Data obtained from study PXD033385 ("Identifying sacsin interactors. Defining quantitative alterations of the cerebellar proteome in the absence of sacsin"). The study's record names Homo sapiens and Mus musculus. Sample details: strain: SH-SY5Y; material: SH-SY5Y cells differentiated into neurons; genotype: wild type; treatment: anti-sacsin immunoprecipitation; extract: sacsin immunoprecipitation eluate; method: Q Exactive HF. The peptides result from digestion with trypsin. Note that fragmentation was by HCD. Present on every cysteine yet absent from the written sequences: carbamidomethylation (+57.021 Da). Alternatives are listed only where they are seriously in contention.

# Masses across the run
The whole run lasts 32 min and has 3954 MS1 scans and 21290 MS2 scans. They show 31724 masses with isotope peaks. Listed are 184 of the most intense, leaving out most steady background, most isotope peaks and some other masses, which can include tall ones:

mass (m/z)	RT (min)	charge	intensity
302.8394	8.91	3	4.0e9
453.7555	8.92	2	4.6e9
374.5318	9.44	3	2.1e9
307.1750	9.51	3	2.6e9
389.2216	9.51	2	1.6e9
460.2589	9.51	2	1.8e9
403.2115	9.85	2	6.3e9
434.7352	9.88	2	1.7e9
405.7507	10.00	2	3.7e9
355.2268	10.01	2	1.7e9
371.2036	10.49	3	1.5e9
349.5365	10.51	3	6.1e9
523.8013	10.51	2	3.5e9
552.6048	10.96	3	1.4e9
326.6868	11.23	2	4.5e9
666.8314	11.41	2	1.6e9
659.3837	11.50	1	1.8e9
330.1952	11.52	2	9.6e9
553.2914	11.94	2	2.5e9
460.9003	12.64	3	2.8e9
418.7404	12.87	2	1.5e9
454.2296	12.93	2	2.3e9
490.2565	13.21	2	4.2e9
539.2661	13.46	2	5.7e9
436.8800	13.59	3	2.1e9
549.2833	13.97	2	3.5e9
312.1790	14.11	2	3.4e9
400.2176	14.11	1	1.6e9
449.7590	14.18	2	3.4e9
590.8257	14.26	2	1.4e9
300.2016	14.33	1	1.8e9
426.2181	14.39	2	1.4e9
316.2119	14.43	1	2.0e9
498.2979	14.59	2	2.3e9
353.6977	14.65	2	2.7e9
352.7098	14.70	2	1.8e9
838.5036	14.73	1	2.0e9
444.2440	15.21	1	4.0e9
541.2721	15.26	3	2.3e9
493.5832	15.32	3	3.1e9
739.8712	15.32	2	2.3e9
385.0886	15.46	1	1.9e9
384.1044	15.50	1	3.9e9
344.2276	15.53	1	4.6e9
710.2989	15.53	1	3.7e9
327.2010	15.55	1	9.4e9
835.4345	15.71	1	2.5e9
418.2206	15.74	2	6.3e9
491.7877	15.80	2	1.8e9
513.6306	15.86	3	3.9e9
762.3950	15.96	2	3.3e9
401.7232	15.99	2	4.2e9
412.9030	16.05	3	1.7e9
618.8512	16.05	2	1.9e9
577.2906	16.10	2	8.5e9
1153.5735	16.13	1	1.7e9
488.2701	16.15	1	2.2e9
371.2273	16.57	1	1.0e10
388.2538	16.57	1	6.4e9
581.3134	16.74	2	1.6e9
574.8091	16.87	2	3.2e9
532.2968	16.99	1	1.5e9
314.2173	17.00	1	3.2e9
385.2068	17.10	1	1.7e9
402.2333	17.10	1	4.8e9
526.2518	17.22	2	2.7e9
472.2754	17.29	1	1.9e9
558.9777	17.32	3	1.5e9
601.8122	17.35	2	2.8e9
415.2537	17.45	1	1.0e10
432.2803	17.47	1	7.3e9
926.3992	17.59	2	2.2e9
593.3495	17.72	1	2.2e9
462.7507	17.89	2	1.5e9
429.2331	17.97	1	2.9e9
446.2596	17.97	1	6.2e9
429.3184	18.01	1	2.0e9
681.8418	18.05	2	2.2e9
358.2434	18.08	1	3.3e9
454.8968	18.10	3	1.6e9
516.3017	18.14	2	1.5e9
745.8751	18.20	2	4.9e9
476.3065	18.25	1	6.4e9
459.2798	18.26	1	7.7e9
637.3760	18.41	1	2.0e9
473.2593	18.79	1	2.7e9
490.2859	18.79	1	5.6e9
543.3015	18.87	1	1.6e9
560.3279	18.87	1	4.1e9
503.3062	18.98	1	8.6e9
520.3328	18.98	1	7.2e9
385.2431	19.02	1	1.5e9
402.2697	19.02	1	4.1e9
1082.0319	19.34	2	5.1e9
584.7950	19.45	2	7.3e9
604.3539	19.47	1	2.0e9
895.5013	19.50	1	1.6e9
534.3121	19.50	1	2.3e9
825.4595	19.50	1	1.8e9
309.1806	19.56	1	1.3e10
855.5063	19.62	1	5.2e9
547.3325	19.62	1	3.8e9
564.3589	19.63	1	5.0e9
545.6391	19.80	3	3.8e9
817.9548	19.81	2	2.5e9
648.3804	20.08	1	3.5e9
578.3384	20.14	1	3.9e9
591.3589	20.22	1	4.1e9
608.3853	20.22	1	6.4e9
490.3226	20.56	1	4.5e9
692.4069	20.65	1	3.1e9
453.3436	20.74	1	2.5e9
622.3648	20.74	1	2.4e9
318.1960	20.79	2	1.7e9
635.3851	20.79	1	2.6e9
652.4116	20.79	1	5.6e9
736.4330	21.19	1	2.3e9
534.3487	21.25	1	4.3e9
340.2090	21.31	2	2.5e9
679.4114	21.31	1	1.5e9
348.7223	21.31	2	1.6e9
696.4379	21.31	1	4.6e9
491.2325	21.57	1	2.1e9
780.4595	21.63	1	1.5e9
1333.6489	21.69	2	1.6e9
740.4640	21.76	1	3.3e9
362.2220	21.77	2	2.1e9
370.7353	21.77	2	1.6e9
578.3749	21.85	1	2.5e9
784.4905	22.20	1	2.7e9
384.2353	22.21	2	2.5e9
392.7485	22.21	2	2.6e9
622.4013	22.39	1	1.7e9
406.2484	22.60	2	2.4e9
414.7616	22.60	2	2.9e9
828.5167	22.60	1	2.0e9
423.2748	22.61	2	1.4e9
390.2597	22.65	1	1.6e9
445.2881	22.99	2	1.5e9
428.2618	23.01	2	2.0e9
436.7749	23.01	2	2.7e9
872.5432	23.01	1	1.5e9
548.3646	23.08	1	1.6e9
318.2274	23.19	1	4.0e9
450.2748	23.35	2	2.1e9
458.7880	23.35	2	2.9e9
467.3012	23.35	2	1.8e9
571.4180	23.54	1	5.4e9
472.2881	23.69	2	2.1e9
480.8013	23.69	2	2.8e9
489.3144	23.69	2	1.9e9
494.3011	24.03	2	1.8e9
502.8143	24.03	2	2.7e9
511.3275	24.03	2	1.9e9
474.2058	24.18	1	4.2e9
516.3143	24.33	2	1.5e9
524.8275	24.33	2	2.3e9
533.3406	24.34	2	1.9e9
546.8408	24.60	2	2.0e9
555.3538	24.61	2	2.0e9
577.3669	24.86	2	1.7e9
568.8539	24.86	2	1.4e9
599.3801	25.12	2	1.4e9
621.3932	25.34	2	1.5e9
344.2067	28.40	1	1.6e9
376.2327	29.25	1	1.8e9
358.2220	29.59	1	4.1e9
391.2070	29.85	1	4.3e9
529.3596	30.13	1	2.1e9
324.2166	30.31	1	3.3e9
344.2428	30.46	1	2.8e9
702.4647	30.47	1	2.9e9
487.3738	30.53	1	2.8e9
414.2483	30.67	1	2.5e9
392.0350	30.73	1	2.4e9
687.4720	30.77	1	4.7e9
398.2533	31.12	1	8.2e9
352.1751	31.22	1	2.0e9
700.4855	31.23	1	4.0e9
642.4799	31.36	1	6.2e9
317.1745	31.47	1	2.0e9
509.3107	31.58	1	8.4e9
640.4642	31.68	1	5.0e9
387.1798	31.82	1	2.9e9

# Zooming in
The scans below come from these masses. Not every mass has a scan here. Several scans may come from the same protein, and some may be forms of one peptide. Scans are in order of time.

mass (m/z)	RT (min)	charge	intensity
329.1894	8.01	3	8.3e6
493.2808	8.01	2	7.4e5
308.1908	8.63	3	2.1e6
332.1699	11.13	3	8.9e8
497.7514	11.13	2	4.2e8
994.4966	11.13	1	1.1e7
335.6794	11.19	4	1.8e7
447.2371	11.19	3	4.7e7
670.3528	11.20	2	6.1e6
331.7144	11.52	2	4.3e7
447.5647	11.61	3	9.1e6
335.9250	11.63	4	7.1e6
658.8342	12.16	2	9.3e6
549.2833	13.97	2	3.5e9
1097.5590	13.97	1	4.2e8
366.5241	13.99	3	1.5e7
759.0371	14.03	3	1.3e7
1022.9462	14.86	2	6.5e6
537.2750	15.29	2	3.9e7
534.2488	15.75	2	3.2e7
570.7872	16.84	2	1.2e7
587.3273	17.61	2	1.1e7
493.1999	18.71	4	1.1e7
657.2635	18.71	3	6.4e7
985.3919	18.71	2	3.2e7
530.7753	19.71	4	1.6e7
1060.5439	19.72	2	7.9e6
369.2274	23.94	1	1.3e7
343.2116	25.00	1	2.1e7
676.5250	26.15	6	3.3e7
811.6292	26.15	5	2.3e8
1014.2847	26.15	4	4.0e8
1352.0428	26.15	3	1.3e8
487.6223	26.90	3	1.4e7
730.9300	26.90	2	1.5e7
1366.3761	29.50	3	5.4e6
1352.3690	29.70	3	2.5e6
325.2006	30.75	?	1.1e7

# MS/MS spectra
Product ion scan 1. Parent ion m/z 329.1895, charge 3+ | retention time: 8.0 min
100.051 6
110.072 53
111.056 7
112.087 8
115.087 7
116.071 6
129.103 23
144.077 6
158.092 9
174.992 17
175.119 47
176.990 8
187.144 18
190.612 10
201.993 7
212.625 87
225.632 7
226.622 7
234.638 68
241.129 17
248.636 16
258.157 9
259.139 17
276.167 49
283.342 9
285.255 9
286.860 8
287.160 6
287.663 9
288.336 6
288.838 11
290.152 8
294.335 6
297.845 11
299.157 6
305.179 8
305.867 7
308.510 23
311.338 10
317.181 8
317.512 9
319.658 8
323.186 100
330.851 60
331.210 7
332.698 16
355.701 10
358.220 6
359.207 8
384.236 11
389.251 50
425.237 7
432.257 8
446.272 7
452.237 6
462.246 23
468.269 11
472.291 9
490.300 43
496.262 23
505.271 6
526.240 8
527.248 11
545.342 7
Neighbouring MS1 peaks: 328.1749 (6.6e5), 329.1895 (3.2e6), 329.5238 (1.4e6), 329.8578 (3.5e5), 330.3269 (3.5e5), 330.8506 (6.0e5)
Likeliest peptide: TRTHTLTR 99%
Source protein: Neurosecretory protein VGF (VGF, O15240)
Ion assignments: 110.072 -> Imm-H, 112.087 -> Imm-R-NH3, 158.092 -> y1-NH3, 175.119 -> y1, 241.129 -> b2-NH3, 248.636 -> b4^2, 258.157 -> b2, 259.139 -> y2-NH3, 276.167 -> y2, 290.152 -> b5-H2O^2, 299.157 -> b5^2, 305.179 -> y5-H2O^2, 323.186 -> prec-H2O^3, 331.210 -> a3, 355.701 -> b6^2, 359.207 -> b3, 389.251 -> y3, 468.269 -> a4, 472.291 -> y4-H2O, 490.300 -> y4, 496.262 -> b4

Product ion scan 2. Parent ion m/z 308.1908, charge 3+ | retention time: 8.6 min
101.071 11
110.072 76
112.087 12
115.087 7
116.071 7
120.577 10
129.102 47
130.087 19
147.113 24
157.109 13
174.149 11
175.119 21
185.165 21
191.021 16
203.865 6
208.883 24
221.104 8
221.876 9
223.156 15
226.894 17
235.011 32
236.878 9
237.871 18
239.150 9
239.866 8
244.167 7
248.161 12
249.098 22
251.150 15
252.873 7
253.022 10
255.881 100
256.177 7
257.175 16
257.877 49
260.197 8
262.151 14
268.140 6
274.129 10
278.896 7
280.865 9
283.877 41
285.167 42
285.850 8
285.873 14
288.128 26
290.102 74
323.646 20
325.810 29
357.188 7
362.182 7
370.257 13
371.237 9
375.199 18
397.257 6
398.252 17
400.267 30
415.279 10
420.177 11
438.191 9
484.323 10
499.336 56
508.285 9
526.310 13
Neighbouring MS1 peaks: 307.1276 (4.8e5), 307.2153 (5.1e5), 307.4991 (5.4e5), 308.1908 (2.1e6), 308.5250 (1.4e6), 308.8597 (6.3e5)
Likeliest peptide: RQLQHLK 98%
Source protein: Paralemmin-1 (PALM, O75781)
Ion assignments: 101.071 -> Imm-Q, 110.072 -> Imm-H, 112.087 -> Imm-R-NH3, 129.102 -> y1-H2O, 130.087 -> y1-NH3, 147.113 -> y1, 257.175 -> a2, 260.197 -> y2, 268.140 -> b2-NH3, 285.167 -> b2, 370.257 -> a3, 397.257 -> y3, 398.252 -> b3, 508.285 -> y4-NH3, 526.310 -> b4

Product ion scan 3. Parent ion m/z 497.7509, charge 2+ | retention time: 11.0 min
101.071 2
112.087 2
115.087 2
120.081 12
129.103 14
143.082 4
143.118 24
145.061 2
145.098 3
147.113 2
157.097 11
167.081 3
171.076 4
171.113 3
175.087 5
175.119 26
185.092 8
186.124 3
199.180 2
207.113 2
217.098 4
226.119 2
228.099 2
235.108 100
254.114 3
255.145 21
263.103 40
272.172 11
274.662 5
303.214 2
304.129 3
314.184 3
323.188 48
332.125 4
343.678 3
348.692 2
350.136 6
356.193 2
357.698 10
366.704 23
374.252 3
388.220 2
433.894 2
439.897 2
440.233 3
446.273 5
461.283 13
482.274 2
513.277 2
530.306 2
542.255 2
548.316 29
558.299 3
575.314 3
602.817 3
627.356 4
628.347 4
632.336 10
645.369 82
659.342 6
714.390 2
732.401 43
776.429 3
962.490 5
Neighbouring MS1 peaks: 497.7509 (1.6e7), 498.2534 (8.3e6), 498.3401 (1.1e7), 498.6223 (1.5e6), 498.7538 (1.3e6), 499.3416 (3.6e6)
Likeliest peptide: DFSPSSAKR 99%
Source protein: Neurosecretory protein VGF (VGF, O15240)
Ion assignments: 112.087 -> Imm-R-NH3, 120.081 -> Imm-F, 157.097 -> int SP-CO, 167.081 -> int SP-H2O, 175.119 -> y1, 185.092 -> int SP, 235.108 -> a2, 263.103 -> b2, 274.662 -> y5^2, 303.214 -> y2, 314.184 -> y6-H2O^2, 323.188 -> y6^2, 332.125 -> b3-H2O, 350.136 -> b3, 357.698 -> y7-H2O^2, 366.704 -> y7^2, 374.252 -> y3, 440.233 -> y8^2, 461.283 -> y4, 530.306 -> y5-H2O, 548.316 -> y5, 627.356 -> y6-H2O, 628.347 -> y6-NH3, 645.369 -> y6, 714.390 -> y7-H2O, 732.401 -> y7

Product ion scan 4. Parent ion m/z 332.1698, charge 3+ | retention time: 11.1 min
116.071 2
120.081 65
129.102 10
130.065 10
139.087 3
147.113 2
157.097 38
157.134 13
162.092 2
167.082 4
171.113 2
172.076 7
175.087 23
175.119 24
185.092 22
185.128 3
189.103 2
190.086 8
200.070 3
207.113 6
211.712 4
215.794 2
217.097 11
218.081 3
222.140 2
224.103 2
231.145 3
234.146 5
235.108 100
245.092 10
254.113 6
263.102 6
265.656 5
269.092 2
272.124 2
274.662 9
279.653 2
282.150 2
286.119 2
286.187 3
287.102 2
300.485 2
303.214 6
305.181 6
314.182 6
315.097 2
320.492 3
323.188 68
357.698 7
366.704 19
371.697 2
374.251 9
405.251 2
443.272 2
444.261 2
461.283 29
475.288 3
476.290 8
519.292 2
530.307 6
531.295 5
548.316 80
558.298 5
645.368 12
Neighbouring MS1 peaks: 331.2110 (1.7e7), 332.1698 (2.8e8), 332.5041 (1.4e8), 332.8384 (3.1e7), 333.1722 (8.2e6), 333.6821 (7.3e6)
Same neutral mass as scan 3, at another charge and at about the same time. Shared peaks include that scan's y2, y3, y4, y5, y5^2, y6, y6^2 and y7^2.
Likeliest peptide: DFSPSSAKR 99%
Source protein: Neurosecretory protein VGF (VGF, O15240)
Ion assignments: 120.081 -> Imm-F, 157.097 -> int SP-CO, 167.082 -> int SP-H2O, 175.119 -> y1, 185.092 -> int SP, 215.794 -> y6^3, 222.140 -> y4-H2O^2, 231.145 -> y4^2, 235.108 -> a2, 245.092 -> b2-H2O, 254.113 -> int SPS-H2O, 263.102 -> b2, 265.656 -> y5-H2O^2, 272.124 -> int SPS, 274.662 -> y5^2, 286.187 -> y2-NH3, 303.214 -> y2, 314.182 -> y6-H2O^2, 323.188 -> y6^2, 357.698 -> y7-H2O^2, 366.704 -> y7^2, 374.251 -> y3, 443.272 -> y4-H2O, 444.261 -> y4-NH3, 461.283 -> y4, 530.307 -> y5-H2O, 531.295 -> y5-NH3, 548.316 -> y5, 645.368 -> y6

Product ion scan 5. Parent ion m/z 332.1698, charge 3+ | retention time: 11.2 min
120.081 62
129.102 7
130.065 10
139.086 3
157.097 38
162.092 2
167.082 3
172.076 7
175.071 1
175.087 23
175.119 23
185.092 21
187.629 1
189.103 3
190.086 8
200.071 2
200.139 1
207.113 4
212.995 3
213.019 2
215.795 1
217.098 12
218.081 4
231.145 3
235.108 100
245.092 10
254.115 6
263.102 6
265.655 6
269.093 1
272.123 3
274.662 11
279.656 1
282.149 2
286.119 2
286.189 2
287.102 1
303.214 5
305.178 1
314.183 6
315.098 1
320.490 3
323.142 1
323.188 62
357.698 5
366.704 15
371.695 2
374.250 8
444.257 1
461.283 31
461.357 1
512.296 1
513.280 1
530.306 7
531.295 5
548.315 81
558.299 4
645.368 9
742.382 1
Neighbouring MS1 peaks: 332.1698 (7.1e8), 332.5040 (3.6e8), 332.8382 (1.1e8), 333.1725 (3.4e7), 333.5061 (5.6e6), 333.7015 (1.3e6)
Same precursor as scan 4 and at about the same time. The peaks in common include that scan's y4, y4^2, y5, y5^2, y6, y6^2, y6^3 and y7^2.
Likeliest peptide: DFSPSSAKR 99%
Source protein: Neurosecretory protein VGF (VGF, O15240)
Ion assignments: 120.081 -> Imm-F, 157.097 -> int SP-CO, 167.082 -> int SP-H2O, 175.071 -> int SS, 175.119 -> y1, 185.092 -> int SP, 187.629 -> y3^2, 200.139 -> int AK, 215.795 -> y6^3, 231.145 -> y4^2, 235.108 -> a2, 245.092 -> b2-H2O, 254.115 -> int SPS-H2O, 263.102 -> b2, 265.655 -> y5-H2O^2, 272.123 -> int SPS, 274.662 -> y5^2, 286.189 -> y2-NH3, 303.214 -> y2, 314.183 -> y6-H2O^2, 323.188 -> y6^2, 357.698 -> y7-H2O^2, 366.704 -> y7^2, 374.250 -> y3, 444.257 -> y4-NH3, 461.283 -> y4, 530.306 -> y5-H2O, 548.315 -> y5, 645.368 -> y6

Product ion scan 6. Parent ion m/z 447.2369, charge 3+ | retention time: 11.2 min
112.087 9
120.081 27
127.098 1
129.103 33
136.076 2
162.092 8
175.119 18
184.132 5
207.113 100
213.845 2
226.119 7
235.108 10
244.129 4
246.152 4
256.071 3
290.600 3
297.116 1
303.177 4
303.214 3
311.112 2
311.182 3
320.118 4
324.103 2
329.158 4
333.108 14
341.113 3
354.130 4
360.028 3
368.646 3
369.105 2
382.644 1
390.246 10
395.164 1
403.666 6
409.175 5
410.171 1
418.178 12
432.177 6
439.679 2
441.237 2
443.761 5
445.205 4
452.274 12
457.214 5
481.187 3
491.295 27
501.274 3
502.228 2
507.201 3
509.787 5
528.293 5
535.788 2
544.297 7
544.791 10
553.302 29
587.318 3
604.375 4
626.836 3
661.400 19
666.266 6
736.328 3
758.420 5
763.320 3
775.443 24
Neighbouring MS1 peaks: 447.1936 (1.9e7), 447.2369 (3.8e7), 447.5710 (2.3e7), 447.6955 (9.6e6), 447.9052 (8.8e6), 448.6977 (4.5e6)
Likeliest peptide: SFSDKNGLTSKR 99%
Source protein: Galanin peptides (GAL, P22466)
Ion assignments: 112.087 -> Imm-R-NH3, 120.081 -> Imm-F, 175.119 -> y1, 207.113 -> a2, 235.108 -> b2, 244.129 -> int DK, 246.152 -> y4^2, 303.214 -> y2, 390.246 -> y3, 441.237 -> prec-H2O^3, 443.761 -> y8-NH3^2, 445.205 -> int SDKN, 452.274 -> y8^2, 491.295 -> y4, 501.274 -> y9-NH3^2, 509.787 -> y9^2, 544.297 -> y10-H2O^2, 544.791 -> y10-NH3^2, 553.302 -> y10^2, 604.375 -> y5, 626.836 -> y11^2, 661.400 -> y6, 736.328 -> b7, 758.420 -> y7-NH3, 775.443 -> y7

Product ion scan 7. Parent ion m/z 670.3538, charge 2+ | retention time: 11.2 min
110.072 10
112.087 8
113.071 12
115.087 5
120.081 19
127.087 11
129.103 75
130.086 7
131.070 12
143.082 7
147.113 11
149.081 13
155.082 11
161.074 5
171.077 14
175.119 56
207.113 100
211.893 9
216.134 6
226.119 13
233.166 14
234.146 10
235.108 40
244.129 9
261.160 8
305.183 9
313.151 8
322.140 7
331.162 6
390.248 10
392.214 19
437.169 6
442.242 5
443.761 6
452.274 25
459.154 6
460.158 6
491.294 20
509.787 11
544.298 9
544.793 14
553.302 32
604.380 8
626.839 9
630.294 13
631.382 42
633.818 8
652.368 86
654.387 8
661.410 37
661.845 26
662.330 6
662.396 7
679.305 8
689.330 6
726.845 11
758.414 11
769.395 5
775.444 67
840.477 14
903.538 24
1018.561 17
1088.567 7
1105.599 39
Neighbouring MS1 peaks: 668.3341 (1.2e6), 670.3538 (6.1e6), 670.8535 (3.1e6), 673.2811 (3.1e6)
The same neutral mass as scan 6, at another charge and at about the same time. The peaks in common include scan 6's y3, y4, y5, y7, y8^2, y9^2, y10^2 and y11^2.
Likeliest peptide: SFSDKNGLTSKR 99%
Source protein: Galanin peptides (GAL, P22466)
Ion assignments: 112.087 -> Imm-R-NH3, 120.081 -> Imm-F, 175.119 -> y1, 207.113 -> a2, 216.134 -> int SK, 235.108 -> b2, 244.129 -> int DK, 313.151 -> int SDK-H2O, 322.140 -> b3, 331.162 -> int SDK, 390.248 -> y3, 437.169 -> b4, 443.761 -> y8-NH3^2, 452.274 -> y8^2, 491.294 -> y4, 509.787 -> y9^2, 544.298 -> y10-H2O^2, 544.793 -> y10-NH3^2, 553.302 -> y10^2, 604.380 -> y5, 626.839 -> y11^2, 661.845 -> prec-NH3^2, 679.305 -> b6, 758.414 -> y7-NH3, 775.444 -> y7, 903.538 -> y8, 1018.561 -> y9, 1088.567 -> y10-NH3, 1105.599 -> y10

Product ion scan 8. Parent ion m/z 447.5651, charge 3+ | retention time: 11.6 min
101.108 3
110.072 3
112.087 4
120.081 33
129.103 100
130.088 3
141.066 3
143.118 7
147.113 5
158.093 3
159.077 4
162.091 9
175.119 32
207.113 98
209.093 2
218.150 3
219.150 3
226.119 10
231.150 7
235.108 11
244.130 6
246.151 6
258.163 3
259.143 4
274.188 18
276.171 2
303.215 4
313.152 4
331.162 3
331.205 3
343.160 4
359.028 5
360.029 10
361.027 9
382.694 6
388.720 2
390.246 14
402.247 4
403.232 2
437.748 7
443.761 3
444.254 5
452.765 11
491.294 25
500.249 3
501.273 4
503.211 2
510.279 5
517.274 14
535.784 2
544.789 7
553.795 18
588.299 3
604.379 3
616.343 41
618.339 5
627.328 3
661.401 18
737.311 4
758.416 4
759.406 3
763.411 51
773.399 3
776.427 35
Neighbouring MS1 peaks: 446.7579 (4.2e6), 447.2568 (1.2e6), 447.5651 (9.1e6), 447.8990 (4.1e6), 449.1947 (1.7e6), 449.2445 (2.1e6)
Relative to scan 7, the neutral mass is about 0.98 Da heavier. Recurring here: that scan's b2, y1, y3, y4 and y5. Moved by the same mass, divided by the ion's charge: scan 7's y7 to 776.427, y8^2 to 452.765, y9^2 to 510.279, y10^2 to 553.795, y11^2 to 627.328.
Likeliest peptide: SFSDKN(+0.98)GLTSKR 99%
Source protein: Galanin peptides (GAL, P22466)
Ion assignments: 101.108 -> Imm-K, 112.087 -> Imm-R-NH3, 120.081 -> Imm-F, 158.093 -> y1-NH3, 175.119 -> y1, 207.113 -> a2, 235.108 -> b2, 244.130 -> int DK, 246.151 -> y4^2, 303.215 -> y2, 313.152 -> int SDK-H2O, 331.162 -> int SDK, 331.205 -> y6^2, 388.720 -> y7^2, 390.246 -> y3, 443.761 -> y8-H2O^2, 444.254 -> y8-NH3^2, 452.765 -> y8^2, 491.294 -> y4, 501.273 -> y9-H2O^2, 510.279 -> y9^2, 544.789 -> y10-H2O^2, 553.795 -> y10^2, 604.379 -> y5, 627.328 -> y11^2, 661.401 -> y6, 737.311 -> b7, 758.416 -> y7-H2O, 759.406 -> y7-NH3, 776.427 -> y7

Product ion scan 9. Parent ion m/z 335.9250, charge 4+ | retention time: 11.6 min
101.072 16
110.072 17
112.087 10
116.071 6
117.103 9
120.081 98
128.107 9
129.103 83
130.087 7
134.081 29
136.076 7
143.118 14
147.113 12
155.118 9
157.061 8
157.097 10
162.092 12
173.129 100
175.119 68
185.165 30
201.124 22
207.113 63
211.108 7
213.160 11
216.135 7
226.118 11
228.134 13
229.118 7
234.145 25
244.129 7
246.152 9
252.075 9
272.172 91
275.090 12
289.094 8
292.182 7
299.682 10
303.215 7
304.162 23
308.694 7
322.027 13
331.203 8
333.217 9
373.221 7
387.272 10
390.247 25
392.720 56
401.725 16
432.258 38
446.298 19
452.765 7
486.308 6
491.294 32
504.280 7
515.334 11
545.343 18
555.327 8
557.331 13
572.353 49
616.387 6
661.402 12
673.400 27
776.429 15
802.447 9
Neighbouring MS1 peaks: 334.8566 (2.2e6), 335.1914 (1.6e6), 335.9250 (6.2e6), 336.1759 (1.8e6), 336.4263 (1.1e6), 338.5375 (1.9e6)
The same neutral mass as scan 8, in a different charge state and at about the same time. Recurring here: scan 8's y2, y3, y4, y4^2, y6, y6^2, y7 and y8^2.
Likeliest peptide: SFSDKN(+0.98)GLTSKR 98%
Source protein: Galanin peptides (GAL, P22466)
Ion assignments: 112.087 -> Imm-R-NH3, 120.081 -> Imm-F, 175.119 -> y1, 207.113 -> a2, 246.152 -> y4^2, 303.215 -> y2, 331.203 -> y6^2, 373.221 -> y3-NH3, 390.247 -> y3, 452.765 -> y8^2, 491.294 -> y4, 661.402 -> y6, 776.429 -> y7

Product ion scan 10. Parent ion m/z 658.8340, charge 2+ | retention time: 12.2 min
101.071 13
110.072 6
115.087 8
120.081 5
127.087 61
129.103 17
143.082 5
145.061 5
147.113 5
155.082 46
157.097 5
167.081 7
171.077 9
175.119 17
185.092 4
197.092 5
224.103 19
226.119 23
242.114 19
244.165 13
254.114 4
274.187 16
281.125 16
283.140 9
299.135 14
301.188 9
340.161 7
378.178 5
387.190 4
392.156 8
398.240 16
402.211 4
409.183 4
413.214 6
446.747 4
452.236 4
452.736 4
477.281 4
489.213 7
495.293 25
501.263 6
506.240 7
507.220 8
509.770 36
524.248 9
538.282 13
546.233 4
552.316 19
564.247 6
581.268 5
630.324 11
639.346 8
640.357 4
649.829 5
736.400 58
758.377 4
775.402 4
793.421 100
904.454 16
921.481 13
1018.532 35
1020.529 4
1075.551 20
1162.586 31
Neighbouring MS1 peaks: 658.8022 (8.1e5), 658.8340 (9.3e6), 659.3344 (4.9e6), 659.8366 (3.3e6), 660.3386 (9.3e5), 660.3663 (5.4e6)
Likeliest peptide: GPSGPQGPSGPPGPK 99%
Source protein: Collagen alpha-1(I) chain (Col1a1, P11087, Mus musculus)
Ion assignments: 101.071 -> Imm-Q, 127.087 -> a2, 129.103 -> y1-H2O, 145.061 -> int SG, 147.113 -> y1, 155.082 -> b2, 157.097 -> int PS-CO, 167.081 -> int PS-H2O, 185.092 -> int PS, 224.103 -> b3-H2O, 226.119 -> int PQ, 242.114 -> b3, 244.165 -> y2, 281.125 -> b4-H2O, 283.140 -> int GPQ, 299.135 -> b4, 301.188 -> y3, 340.161 -> int GPQG, 378.178 -> b5-H2O, 398.240 -> y4, 452.236 -> y10-H2O^2, 495.293 -> y5, 506.240 -> b6-H2O, 507.220 -> b6-NH3, 509.770 -> y11^2, 524.248 -> b6, 538.282 -> y12^2, 552.316 -> y6, 564.247 -> b7-NH3, 581.268 -> b7, 630.324 -> y14^2, 639.346 -> y7, 649.829 -> prec-H2O^2, 736.400 -> y8, 793.421 -> y9, 904.454 -> y10-NH3, 921.481 -> y10, 1018.532 -> y11, 1075.551 -> y12, 1162.586 -> y13

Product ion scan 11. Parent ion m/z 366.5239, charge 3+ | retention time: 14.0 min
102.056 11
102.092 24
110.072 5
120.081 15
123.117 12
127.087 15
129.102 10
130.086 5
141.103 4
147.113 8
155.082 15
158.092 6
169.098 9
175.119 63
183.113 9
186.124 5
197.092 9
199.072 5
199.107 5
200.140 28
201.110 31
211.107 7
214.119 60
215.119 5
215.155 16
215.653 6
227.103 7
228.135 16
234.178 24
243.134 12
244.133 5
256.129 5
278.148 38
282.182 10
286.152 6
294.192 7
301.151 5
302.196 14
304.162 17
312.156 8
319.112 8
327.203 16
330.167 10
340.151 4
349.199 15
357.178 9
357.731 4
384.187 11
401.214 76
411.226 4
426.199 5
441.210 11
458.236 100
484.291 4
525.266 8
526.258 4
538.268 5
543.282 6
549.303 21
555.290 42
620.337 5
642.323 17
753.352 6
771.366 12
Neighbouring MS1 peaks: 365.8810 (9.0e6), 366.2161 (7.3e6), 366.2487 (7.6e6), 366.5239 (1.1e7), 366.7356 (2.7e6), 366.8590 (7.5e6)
Likeliest peptide: VNLESPGPER 99%
Source protein: Neurosecretory protein VGF (VGF, O15240)
Ion assignments: 102.056 -> Imm-E, 127.087 -> int PG-CO, 155.082 -> int PG, 158.092 -> y1-NH3, 175.119 -> y1, 186.124 -> a2, 197.092 -> b2-NH3, 199.107 -> int PE-CO, 200.140 -> int NL-CO, 201.110 -> y3^2, 214.119 -> b2, 227.103 -> int PE, 228.135 -> int NL, 243.134 -> int LE, 278.148 -> y5^2, 286.152 -> y2-H2O, 304.162 -> y2, 312.156 -> int LES-H2O, 327.203 -> b3, 330.167 -> int LES, 357.178 -> int NLE, 384.187 -> y3-NH3, 401.214 -> y3, 441.210 -> y4-NH3, 458.236 -> y4, 525.266 -> b5-H2O, 538.268 -> y5-NH3, 543.282 -> b5, 555.290 -> y5, 642.323 -> y6, 753.352 -> y7-H2O, 771.366 -> y7

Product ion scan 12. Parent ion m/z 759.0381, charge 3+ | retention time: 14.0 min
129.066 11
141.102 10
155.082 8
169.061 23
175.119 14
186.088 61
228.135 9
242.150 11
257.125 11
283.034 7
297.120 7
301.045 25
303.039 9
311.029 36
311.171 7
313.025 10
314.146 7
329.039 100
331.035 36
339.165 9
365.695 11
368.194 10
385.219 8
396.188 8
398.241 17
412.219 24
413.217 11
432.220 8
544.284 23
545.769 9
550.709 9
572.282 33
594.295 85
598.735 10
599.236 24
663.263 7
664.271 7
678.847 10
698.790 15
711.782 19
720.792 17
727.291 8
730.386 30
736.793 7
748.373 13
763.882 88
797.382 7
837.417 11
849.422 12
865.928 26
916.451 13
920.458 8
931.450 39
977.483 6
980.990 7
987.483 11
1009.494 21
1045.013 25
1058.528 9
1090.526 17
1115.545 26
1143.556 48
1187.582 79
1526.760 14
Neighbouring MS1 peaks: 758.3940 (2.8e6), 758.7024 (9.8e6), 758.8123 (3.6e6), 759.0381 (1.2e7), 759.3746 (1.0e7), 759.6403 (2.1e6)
Likeliest peptide: GQAGVMGFPGPKGTAGEP(+15.99)GKAGER isolated at M+3 40%
Source protein: Collagen alpha-1(I) chain (Col1a1, P11087, Mus musculus), if the peptide is right
Ion assignments: 169.061 -> b2-NH3, 175.119 -> y1, 186.088 -> b2, 257.125 -> b3, 297.120 -> b4-NH3, 314.146 -> b4, 365.695 -> y7^2, 385.219 -> a5, 396.188 -> b5-NH3, 413.217 -> b5, 432.220 -> y4, 678.847 -> b15^2, 730.386 -> y7, 916.451 -> y9, 987.483 -> y10

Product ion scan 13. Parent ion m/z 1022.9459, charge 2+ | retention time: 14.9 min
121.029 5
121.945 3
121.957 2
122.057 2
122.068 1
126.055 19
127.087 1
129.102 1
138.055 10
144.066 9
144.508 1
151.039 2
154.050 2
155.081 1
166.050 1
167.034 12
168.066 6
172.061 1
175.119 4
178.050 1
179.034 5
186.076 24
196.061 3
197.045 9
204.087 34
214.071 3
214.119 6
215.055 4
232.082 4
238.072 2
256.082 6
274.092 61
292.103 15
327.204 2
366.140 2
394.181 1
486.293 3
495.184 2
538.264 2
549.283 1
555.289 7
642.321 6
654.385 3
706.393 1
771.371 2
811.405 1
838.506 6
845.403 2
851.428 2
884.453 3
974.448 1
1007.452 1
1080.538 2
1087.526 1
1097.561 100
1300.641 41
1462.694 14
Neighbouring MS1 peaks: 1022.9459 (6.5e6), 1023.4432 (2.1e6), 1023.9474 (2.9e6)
Likeliest peptide: VNLES(+947.32)PGPER 90%
Source protein: Neurosecretory protein VGF (VGF, O15240)
Ion assignments: 127.087 -> int PG-CO, 138.055 -> HexNAc fragment oxonium, 144.066 -> HexNAc fragment oxonium, 155.081 -> int PG, 168.066 -> HexNAc-2H2O oxonium, 175.119 -> y1, 186.076 -> HexNAc-H2O oxonium, 204.087 -> HexNAc oxonium, 214.119 -> b2, 274.092 -> NeuAc-H2O oxonium, 292.103 -> NeuAc oxonium, 327.204 -> b3, 366.140 -> HexHexNAc oxonium, 538.264 -> y5-NH3, 549.283 -> Y0^2, 555.289 -> y5, 642.321 -> y6, 771.371 -> y7, 884.453 -> y8, 1097.561 -> Y0, 1300.641 -> Y1

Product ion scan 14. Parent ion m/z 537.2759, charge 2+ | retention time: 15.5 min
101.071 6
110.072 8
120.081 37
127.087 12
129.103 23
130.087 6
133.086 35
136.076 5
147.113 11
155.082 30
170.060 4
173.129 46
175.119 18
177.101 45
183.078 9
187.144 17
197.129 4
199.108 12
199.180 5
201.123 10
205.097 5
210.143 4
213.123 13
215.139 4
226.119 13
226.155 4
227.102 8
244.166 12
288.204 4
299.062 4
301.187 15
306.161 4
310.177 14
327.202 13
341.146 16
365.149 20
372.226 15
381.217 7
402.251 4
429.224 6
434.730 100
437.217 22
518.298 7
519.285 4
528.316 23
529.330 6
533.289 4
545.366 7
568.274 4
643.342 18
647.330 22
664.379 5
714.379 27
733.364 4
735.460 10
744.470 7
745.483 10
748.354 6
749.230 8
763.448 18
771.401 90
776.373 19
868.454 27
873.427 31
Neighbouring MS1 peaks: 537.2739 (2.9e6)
Likeliest peptide: SIPENNIMR 95%
Source protein: Galanin peptides (GAL, P22466)
Ion assignments: 173.129 -> a2, 175.119 -> y1, 201.123 -> b2, 306.161 -> y2, 437.217 -> y7^2, 533.289 -> y4, 647.330 -> y5, 776.373 -> y6, 873.427 -> y7
Another precursor seems to contribute: GFPGADGVAGPK/2 at m/z 536.77, with 147.113 -> y1, 205.097 -> b2, 244.166 -> y2, 301.187 -> y3, 372.226 -> y4, 528.316 -> y6, 643.342 -> y7, 714.379 -> y8, 771.401 -> y9, 868.454 -> y10

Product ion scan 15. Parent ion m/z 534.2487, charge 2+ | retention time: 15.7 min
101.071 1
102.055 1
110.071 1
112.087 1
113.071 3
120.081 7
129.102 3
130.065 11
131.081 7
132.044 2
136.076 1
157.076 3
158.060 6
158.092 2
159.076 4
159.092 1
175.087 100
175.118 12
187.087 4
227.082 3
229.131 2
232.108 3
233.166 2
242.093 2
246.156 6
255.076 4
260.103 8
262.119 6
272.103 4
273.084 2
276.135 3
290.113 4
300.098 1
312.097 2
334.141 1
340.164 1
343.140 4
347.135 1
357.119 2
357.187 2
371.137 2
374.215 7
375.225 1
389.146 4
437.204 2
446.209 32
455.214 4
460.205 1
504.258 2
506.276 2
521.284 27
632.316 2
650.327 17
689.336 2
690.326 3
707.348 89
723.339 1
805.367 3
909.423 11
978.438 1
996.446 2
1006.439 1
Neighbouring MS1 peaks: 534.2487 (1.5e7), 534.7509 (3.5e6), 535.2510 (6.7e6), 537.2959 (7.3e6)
Likeliest peptide: ASW(+15.99)GEFQAR 75%
Source protein: Neurosecretory protein VGF (VGF, O15240), if the peptide is right
Ion assignments: 101.071 -> Imm-Q, 102.055 -> Imm-E, 112.087 -> Imm-R-NH3, 120.081 -> Imm-F, 131.081 -> a2, 158.092 -> y1-NH3, 159.076 -> b2, 159.092 -> Imm-W, 175.118 -> y1, 229.131 -> y2-NH3, 232.108 -> int W(+15.99)G-CO, 246.156 -> y2, 260.103 -> int W(+15.99)G, 262.119 -> int SW(+15.99)-CO, 272.103 -> int SW(+15.99)-H2O, 276.135 -> int FQ, 290.113 -> int SW(+15.99), 334.141 -> int GEF, 343.140 -> b3-H2O, 347.135 -> int SW(+15.99)G, 357.187 -> y3-NH3, 371.137 -> int W(+15.99)GE-H2O, 374.215 -> y3, 389.146 -> int W(+15.99)GE, 446.209 -> y7-H2O^2, 455.214 -> y7^2, 504.258 -> y4-NH3, 521.284 -> y4, 632.316 -> y5-H2O, 650.327 -> y5, 689.336 -> y6-H2O, 690.326 -> y6-NH3, 707.348 -> y6, 909.423 -> y7, 978.438 -> y8-H2O, 996.446 -> y8

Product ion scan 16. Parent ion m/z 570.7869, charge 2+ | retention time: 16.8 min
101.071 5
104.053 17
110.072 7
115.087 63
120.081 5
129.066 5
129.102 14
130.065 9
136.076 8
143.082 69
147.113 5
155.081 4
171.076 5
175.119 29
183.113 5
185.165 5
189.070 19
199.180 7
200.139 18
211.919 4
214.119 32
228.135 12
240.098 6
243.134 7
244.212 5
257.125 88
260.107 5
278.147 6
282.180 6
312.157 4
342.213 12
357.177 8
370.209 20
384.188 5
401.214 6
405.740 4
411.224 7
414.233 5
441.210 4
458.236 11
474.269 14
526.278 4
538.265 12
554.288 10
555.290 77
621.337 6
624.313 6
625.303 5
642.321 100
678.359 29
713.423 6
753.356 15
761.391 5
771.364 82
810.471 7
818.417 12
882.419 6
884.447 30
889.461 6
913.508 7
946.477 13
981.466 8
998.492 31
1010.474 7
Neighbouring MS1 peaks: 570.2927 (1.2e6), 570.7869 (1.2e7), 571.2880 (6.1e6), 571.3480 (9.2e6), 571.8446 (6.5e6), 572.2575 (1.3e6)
Compared with scan 11, the neutral mass is about 43.01 Da heavier. Shared peaks include that scan's y1, y3, y4, y5, y5^2, y6 and y7. Moved by the same mass: that scan's b2 to 257.125, b3 to 370.209.
Likeliest peptide: (+43.01)-VNLESPGPER 90%
Source protein: Neurosecretory protein VGF (VGF, O15240)
Ion assignments: 115.087 -> a1, 143.082 -> b1, 155.081 -> int PG, 175.119 -> y1, 200.139 -> int NL-CO, 228.135 -> int NL, 240.098 -> b2-NH3, 243.134 -> int LE, 257.125 -> b2, 278.147 -> y5^2, 342.213 -> a3, 357.177 -> int NLE, 370.209 -> b3, 384.188 -> y3-NH3, 401.214 -> y3, 441.210 -> y4-NH3, 458.236 -> y4, 538.265 -> y5-NH3, 555.290 -> y5, 624.313 -> y6-H2O, 642.321 -> y6, 753.356 -> y7-H2O, 771.364 -> y7, 884.447 -> y8, 981.466 -> y9-NH3, 998.492 -> y9

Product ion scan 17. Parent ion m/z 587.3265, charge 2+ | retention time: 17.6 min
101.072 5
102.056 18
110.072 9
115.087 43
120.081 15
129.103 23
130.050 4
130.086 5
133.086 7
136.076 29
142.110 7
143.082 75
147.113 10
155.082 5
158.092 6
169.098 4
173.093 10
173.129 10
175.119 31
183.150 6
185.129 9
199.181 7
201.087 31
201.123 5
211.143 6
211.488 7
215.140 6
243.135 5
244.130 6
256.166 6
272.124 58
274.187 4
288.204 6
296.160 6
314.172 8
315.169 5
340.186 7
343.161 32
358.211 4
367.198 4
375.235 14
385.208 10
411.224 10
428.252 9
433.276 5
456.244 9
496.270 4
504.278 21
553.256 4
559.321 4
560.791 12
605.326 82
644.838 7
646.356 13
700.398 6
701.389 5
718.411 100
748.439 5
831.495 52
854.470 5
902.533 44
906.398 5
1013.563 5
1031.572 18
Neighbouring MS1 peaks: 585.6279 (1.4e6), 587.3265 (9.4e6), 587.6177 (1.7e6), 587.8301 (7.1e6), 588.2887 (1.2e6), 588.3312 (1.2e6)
Likeliest peptide: AAEALLTETVR 99%
Source protein: Neurosecretory protein VGF (VGF, O15240)
Ion assignments: 102.056 -> Imm-E, 115.087 -> a2, 143.082 -> b2, 158.092 -> y1-NH3, 173.093 -> int AE-CO, 173.129 -> int TV-CO, 175.119 -> y1, 185.129 -> int AL, 201.087 -> int AE, 201.123 -> int TV, 215.140 -> int LT, 244.130 -> a3, 272.124 -> b3, 274.187 -> y2, 296.160 -> int EAL-H2O, 314.172 -> int EAL, 315.169 -> a4, 343.161 -> b4, 358.211 -> y3-NH3, 375.235 -> y3, 385.208 -> int AEAL, 428.252 -> a5, 456.244 -> b5, 504.278 -> y4, 605.326 -> y5, 700.398 -> y6-H2O, 701.389 -> y6-NH3, 718.411 -> y6, 831.495 -> y7, 902.533 -> y8, 1013.563 -> y9-H2O, 1031.572 -> y9

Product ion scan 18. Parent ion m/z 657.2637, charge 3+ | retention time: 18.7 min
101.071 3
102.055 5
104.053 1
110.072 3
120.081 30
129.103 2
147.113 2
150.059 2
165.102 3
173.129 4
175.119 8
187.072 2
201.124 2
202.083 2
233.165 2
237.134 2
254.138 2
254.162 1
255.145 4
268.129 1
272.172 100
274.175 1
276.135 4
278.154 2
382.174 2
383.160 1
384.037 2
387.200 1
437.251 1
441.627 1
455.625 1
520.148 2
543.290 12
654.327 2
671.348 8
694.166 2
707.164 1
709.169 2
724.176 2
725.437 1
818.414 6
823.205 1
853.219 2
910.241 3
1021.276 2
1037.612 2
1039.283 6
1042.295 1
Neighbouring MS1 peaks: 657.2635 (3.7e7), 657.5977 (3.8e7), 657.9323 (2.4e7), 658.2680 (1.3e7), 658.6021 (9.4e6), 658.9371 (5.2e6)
Likeliest peptide: NSEPQDEGELFQGVDPR with an iron(III) ion in place of three protons (+52.911 Da) (unlocalised) 90%
Source protein: Neurosecretory protein VGF (VGF, O15240)
Ion assignments: 101.071 -> Imm-Q, 102.055 -> Imm-E, 120.081 -> Imm-F, 175.119 -> y1, 187.072 -> int EG, 202.083 -> b2, 254.162 -> y2-H2O, 255.145 -> y2-NH3, 272.172 -> y2, 276.135 -> int FQ, 384.037 -> b3, 387.200 -> y3, 543.290 -> y5, 654.327 -> y6-NH3, 671.348 -> y6, 724.176 -> b6, 818.414 -> y7, 853.219 -> b7, 910.241 -> b8, 1021.276 -> b9-H2O, 1039.283 -> b9

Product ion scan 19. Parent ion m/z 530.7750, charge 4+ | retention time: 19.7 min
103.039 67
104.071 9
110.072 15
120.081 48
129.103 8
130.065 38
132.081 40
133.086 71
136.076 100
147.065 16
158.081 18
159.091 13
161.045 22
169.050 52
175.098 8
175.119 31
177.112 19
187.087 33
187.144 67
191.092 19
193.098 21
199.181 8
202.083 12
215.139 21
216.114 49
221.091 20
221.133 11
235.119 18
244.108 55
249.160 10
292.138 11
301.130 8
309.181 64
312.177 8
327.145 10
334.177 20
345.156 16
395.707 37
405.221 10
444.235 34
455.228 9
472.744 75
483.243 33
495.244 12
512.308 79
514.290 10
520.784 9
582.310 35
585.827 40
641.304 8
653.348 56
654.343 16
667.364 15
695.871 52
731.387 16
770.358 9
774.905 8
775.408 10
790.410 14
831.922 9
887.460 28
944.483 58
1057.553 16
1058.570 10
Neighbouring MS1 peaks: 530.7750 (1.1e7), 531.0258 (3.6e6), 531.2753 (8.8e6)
Likeliest peptide: GWTLNSAGYLLGPHAVGNHR 99%
Source protein: Galanin peptides (GAL, P22466)
Ion assignments: 110.072 -> Imm-H, 136.076 -> Imm-Y, 159.091 -> Imm-W, 175.119 -> y1, 187.144 -> int TL-CO, 193.098 -> int GY-CO, 202.083 -> int NS, 215.139 -> int TL, 216.114 -> a2, 221.091 -> int GY, 235.119 -> int PH, 244.108 -> b2, 292.138 -> int GPH, 312.177 -> y2, 327.145 -> b3-H2O, 334.177 -> int GYL, 345.156 -> b3, 395.707 -> y7^2, 405.221 -> int LGPH, 444.235 -> y8^2, 472.744 -> y9^2, 483.243 -> y4, 582.310 -> y5, 585.827 -> y11^2, 641.304 -> b6-H2O, 653.348 -> y6, 667.364 -> y12^2, 695.871 -> y13^2, 731.387 -> y14^2, 774.905 -> y15^2, 775.408 -> y15^2 M+1, 790.410 -> y7, 831.922 -> y16^2, 887.460 -> y8, 944.483 -> y9

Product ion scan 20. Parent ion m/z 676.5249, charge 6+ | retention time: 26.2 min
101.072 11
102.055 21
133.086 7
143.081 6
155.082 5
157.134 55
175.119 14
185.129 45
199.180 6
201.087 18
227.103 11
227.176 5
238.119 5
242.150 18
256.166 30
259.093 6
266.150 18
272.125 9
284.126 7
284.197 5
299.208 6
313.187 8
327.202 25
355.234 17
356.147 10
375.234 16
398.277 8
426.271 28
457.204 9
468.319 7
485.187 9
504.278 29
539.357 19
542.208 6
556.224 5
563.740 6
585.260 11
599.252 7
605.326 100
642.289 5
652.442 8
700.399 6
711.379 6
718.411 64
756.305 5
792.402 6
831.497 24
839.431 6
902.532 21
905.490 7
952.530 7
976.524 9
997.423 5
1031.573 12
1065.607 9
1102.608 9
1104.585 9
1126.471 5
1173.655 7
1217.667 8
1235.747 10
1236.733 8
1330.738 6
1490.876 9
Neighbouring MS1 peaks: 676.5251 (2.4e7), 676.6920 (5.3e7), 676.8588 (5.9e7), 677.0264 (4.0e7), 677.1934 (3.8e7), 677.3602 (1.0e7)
Against scan 17, the neutral mass is about 2880.47 Da heavier. Recurring here: that scan's y1, y3, y4, y5, y6, y7, y8 and y9.
Likeliest peptide: ALAAVLLQALDRPASPPAPSGSQQGPEEEAAEALLTETVR 90%
Source protein: Neurosecretory protein VGF (VGF, O15240)
Ion assignments: 101.072 -> Imm-Q, 102.055 -> Imm-E, 143.081 -> int AA, 155.082 -> int GP, 157.134 -> a2, 175.119 -> y1, 185.129 -> b2, 199.180 -> int LL-CO, 201.087 -> int EA, 227.103 -> int PE, 227.176 -> int LL, 242.150 -> int LQ, 256.166 -> b3, 259.093 -> int EE, 266.150 -> int PPA, 272.125 -> int EAA, 284.126 -> int GPE, 284.197 -> int AVL, 299.208 -> a4, 313.187 -> int LQA, 327.202 -> b4, 355.234 -> int LLQ, 356.147 -> int PEE, 375.234 -> y3, 398.277 -> a5, 426.271 -> b5, 457.204 -> int PSGSQ, 485.187 -> int PEEE, 504.278 -> y4, 539.357 -> b6, 556.224 -> int PEEEA, 585.260 -> int PSGSQQ, 605.326 -> y5, 652.442 -> b7, 700.399 -> y6-H2O, 718.411 -> y6, 831.497 -> y7, 902.532 -> y8, 1031.573 -> y9, 1102.608 -> y10, 1173.655 -> y11, 1235.747 -> b12, 1490.876 -> b15

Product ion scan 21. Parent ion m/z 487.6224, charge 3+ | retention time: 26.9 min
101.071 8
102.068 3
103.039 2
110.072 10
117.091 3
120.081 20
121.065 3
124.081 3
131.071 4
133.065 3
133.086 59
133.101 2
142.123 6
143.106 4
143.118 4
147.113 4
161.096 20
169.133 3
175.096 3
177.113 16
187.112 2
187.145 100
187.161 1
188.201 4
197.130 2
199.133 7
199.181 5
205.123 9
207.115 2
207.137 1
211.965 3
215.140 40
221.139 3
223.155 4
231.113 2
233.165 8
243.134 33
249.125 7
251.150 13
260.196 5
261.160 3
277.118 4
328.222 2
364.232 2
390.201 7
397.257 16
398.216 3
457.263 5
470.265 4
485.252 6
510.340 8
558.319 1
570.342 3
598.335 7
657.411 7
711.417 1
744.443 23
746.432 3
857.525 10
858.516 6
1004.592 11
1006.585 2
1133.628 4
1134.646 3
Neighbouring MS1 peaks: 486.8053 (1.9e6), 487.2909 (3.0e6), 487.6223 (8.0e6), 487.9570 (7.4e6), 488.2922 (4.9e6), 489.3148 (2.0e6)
Likeliest peptide: TIIEFLSFLHLK 99%
Source protein: Galanin peptides (GAL, P22466)
Ion assignments: 110.072 -> Imm-H, 120.081 -> Imm-F, 147.113 -> y1, 187.145 -> a2, 197.130 -> b2-H2O, 199.133 -> y3^2, 215.140 -> b2, 223.155 -> int LH-CO, 233.165 -> int FL-CO, 243.134 -> int IE, 249.125 -> int EF-CO, 251.150 -> int LH, 260.196 -> y2, 261.160 -> int FL, 277.118 -> int EF, 328.222 -> b3, 364.232 -> int LHL, 390.201 -> int IEF, 397.257 -> y3, 398.216 -> int FLH, 457.263 -> b4, 485.252 -> int SFLH, 510.340 -> y4, 558.319 -> y9-H2O^2, 657.411 -> y5, 744.443 -> y6, 857.525 -> y7, 1004.592 -> y8, 1133.628 -> y9

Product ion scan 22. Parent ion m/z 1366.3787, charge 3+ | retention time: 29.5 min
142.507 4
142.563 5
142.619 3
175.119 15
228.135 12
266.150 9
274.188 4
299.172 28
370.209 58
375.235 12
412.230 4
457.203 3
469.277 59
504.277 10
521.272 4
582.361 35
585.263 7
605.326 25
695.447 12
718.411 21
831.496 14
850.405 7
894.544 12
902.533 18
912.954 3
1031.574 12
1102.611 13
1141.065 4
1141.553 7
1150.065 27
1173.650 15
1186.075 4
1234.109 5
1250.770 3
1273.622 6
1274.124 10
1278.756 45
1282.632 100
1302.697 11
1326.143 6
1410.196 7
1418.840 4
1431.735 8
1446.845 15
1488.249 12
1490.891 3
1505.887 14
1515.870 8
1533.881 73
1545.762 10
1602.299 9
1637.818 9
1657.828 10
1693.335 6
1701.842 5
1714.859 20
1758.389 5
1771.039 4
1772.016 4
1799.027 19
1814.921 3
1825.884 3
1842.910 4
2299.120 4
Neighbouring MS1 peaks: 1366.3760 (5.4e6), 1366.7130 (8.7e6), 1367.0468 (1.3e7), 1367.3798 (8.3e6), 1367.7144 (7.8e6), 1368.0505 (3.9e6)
Compared with scan 20, the neutral mass is about 43.01 Da heavier. Shared peaks include scan 20's y4, y5, y6, y7, y8, y9, y10 and y11. Shifted by that mass: that scan's b2 to 228.135, b3 to 299.172, b4 to 370.209, b5 to 469.277, b6 to 582.361.
Likeliest peptide: (+43.01)-ALAAVLLQALDRPASPPAPSGSQQGPEEEAAEALLTETVR 90%
Source protein: Neurosecretory protein VGF (VGF, O15240)
Ion assignments: 175.119 -> y1, 228.135 -> b2, 266.150 -> int PPA, 274.188 -> y2, 299.172 -> b3, 370.209 -> b4, 375.235 -> y3, 412.230 -> int RPAS, 457.203 -> int PSGSQ, 469.277 -> b5, 504.277 -> y4, 521.272 -> int PASPPA, 582.361 -> b6, 585.263 -> int PSGSQQ, 605.326 -> y5, 695.447 -> b7, 718.411 -> y6, 831.496 -> y7, 894.544 -> b9, 902.533 -> y8, 912.954 -> y17-H2O^2, 1031.574 -> y9, 1102.611 -> y10, 1141.553 -> y22-NH3^2, 1150.065 -> y22^2, 1173.650 -> y11, 1234.109 -> y24^2, 1273.622 -> y25-H2O^2, 1274.124 -> y25-NH3^2, 1278.756 -> b12, 1282.632 -> y25^2, 1302.697 -> y12, 1326.143 -> y26^2, 1410.196 -> y28^2, 1431.735 -> y13, 1446.845 -> b14, 1488.249 -> y29^2, 1505.887 -> a15, 1515.870 -> b15-H2O, 1533.881 -> b15, 1545.762 -> y30^2, 1602.299 -> y31^2, 1637.818 -> y32^2, 1657.828 -> y15, 1693.335 -> y33-NH3^2, 1701.842 -> y33^2, 1714.859 -> y16, 1758.389 -> y34^2, 1799.027 -> b18, 1814.921 -> y35^2, 1825.884 -> y17-NH3, 1842.910 -> y17, 2299.120 -> y22

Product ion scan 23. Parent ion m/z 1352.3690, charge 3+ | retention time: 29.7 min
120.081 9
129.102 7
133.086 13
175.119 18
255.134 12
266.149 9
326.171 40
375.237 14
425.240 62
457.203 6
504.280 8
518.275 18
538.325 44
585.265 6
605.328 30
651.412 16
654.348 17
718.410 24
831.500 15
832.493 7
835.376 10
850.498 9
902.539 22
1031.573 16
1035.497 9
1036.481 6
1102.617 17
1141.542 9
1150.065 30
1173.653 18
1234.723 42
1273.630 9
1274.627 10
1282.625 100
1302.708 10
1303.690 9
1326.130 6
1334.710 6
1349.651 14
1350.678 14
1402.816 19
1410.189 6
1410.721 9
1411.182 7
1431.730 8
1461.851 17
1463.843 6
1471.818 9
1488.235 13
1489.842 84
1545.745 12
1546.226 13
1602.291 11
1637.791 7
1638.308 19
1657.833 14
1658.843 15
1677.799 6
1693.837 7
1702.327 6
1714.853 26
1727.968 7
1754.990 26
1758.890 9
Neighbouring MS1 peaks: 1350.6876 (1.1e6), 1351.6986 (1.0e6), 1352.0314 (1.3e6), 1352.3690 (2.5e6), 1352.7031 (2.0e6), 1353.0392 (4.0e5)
Relative to scan 20, the neutral mass is about 0.98 Da heavier. The peaks in common include that scan's y4, y5, y6, y7, y8, y9, y10 and y11.
Likeliest peptide: ALAAVLLQ(+0.98)ALDRPASPPAPSGSQQGPEEEAAEALLTETVR 80%
Source protein: Neurosecretory protein VGF (VGF, O15240), if the peptide is right
Ion assignments: 175.119 -> y1, 266.149 -> int PPA, 375.237 -> y3, 457.203 -> int PSGSQ, 504.280 -> y4, 585.265 -> int PSGSQQ, 605.328 -> y5, 718.410 -> y6, 831.500 -> y7, 902.539 -> y8, 1031.573 -> y9, 1102.617 -> y10, 1141.542 -> y22-NH3^2, 1150.065 -> y22^2, 1173.653 -> y11, 1273.630 -> y25-H2O^2, 1282.625 -> y25^2, 1302.708 -> y12, 1303.690 -> b27-H2O^2, 1326.130 -> y26^2, 1410.189 -> y28^2, 1431.730 -> y13, 1488.235 -> y29^2, 1545.745 -> y30^2, 1602.291 -> y31^2, 1637.791 -> y32^2, 1657.833 -> y15, 1658.843 -> y15 M+1, 1693.837 -> y33-NH3^2, 1702.327 -> y33^2, 1714.853 -> y16, 1758.890 -> y34^2

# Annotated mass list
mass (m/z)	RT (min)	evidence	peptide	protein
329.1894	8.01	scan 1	TRTHTLTR	VGF
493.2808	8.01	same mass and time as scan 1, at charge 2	TRTHTLTR	VGF
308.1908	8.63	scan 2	RQLQHLK	PALM
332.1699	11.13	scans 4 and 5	DFSPSSAKR	VGF
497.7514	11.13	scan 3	DFSPSSAKR	VGF
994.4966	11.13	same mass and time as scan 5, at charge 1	DFSPSSAKR	VGF
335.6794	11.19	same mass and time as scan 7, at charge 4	SFSDKNGLTSKR	GAL
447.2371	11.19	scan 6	SFSDKNGLTSKR	GAL
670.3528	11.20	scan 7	SFSDKNGLTSKR	GAL
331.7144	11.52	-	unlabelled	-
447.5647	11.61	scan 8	SFSDKN(+0.98)GLTSKR	GAL
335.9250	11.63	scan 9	SFSDKN(+0.98)GLTSKR	GAL
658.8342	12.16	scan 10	GPSGPQGPSGPPGPK	Col1a1
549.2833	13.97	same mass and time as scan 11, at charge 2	VNLESPGPER	VGF
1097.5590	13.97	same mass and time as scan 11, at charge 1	VNLESPGPER	VGF
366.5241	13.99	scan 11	VNLESPGPER	VGF
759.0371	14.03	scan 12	GQAGVMGFPGPKGTAGEP(+15.99)GKAGER isolated at M+3 (only a guess)	Col1a1, if the peptide is right
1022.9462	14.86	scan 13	VNLES(+947.32)PGPER	VGF
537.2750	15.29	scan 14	SIPENNIMR	GAL
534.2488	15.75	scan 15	ASW(+15.99)GEFQAR (uncertain)	VGF, if the peptide is right
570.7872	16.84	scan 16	(+43.01)-VNLESPGPER	VGF
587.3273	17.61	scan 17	AAEALLTETVR	VGF
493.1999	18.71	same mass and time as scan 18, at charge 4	NSEPQDEGELFQGVDPR, carrying an iron(III) ion in place of three protons (+52.911 Da) at an undetermined site	VGF
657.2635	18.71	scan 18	NSEPQDEGELFQGVDPR, carrying an iron(III) ion in place of three protons (+52.911 Da) at an undetermined site	VGF
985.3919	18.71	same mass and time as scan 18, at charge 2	NSEPQDEGELFQGVDPR + an iron(III) ion in place of three protons (+52.911 Da) (site open)	VGF
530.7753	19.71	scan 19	GWTLNSAGYLLGPHAVGNHR	GAL
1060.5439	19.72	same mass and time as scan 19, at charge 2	GWTLNSAGYLLGPHAVGNHR	GAL
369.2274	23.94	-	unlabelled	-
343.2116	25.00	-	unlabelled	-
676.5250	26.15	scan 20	ALAAVLLQALDRPASPPAPSGSQQGPEEEAAEALLTETVR	VGF
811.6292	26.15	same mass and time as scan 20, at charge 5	ALAAVLLQALDRPASPPAPSGSQQGPEEEAAEALLTETVR	VGF
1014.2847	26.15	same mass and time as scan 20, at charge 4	ALAAVLLQALDRPASPPAPSGSQQGPEEEAAEALLTETVR	VGF
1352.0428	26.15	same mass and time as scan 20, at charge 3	ALAAVLLQALDRPASPPAPSGSQQGPEEEAAEALLTETVR	VGF
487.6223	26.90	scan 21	TIIEFLSFLHLK	GAL
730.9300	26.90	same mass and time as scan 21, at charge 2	TIIEFLSFLHLK	GAL
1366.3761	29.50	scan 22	(+43.01)-ALAAVLLQALDRPASPPAPSGSQQGPEEEAAEALLTETVR	VGF
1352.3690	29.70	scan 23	ALAAVLLQ(+0.98)ALDRPASPPAPSGSQQGPEEEAAEALLTETVR (uncertain)	VGF, if the peptide is right
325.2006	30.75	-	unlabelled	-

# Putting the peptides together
- Scans 1, 3, 4, 5, 11, 13, 16, 17, 18, 20 and 22: 6 peptides of Neurosecretory protein VGF (VGF, O15240). These scans cover residues 64-120, 168-176 and 187-204 of its 615 residues. Scans 15 and 23 may belong here too.
- Scans 6, 7, 8, 9, 14, 19 and 21: 4 peptides of Galanin peptides (GAL, P22466). These scans cover residues 33-64 and 80-100 of its 123 residues.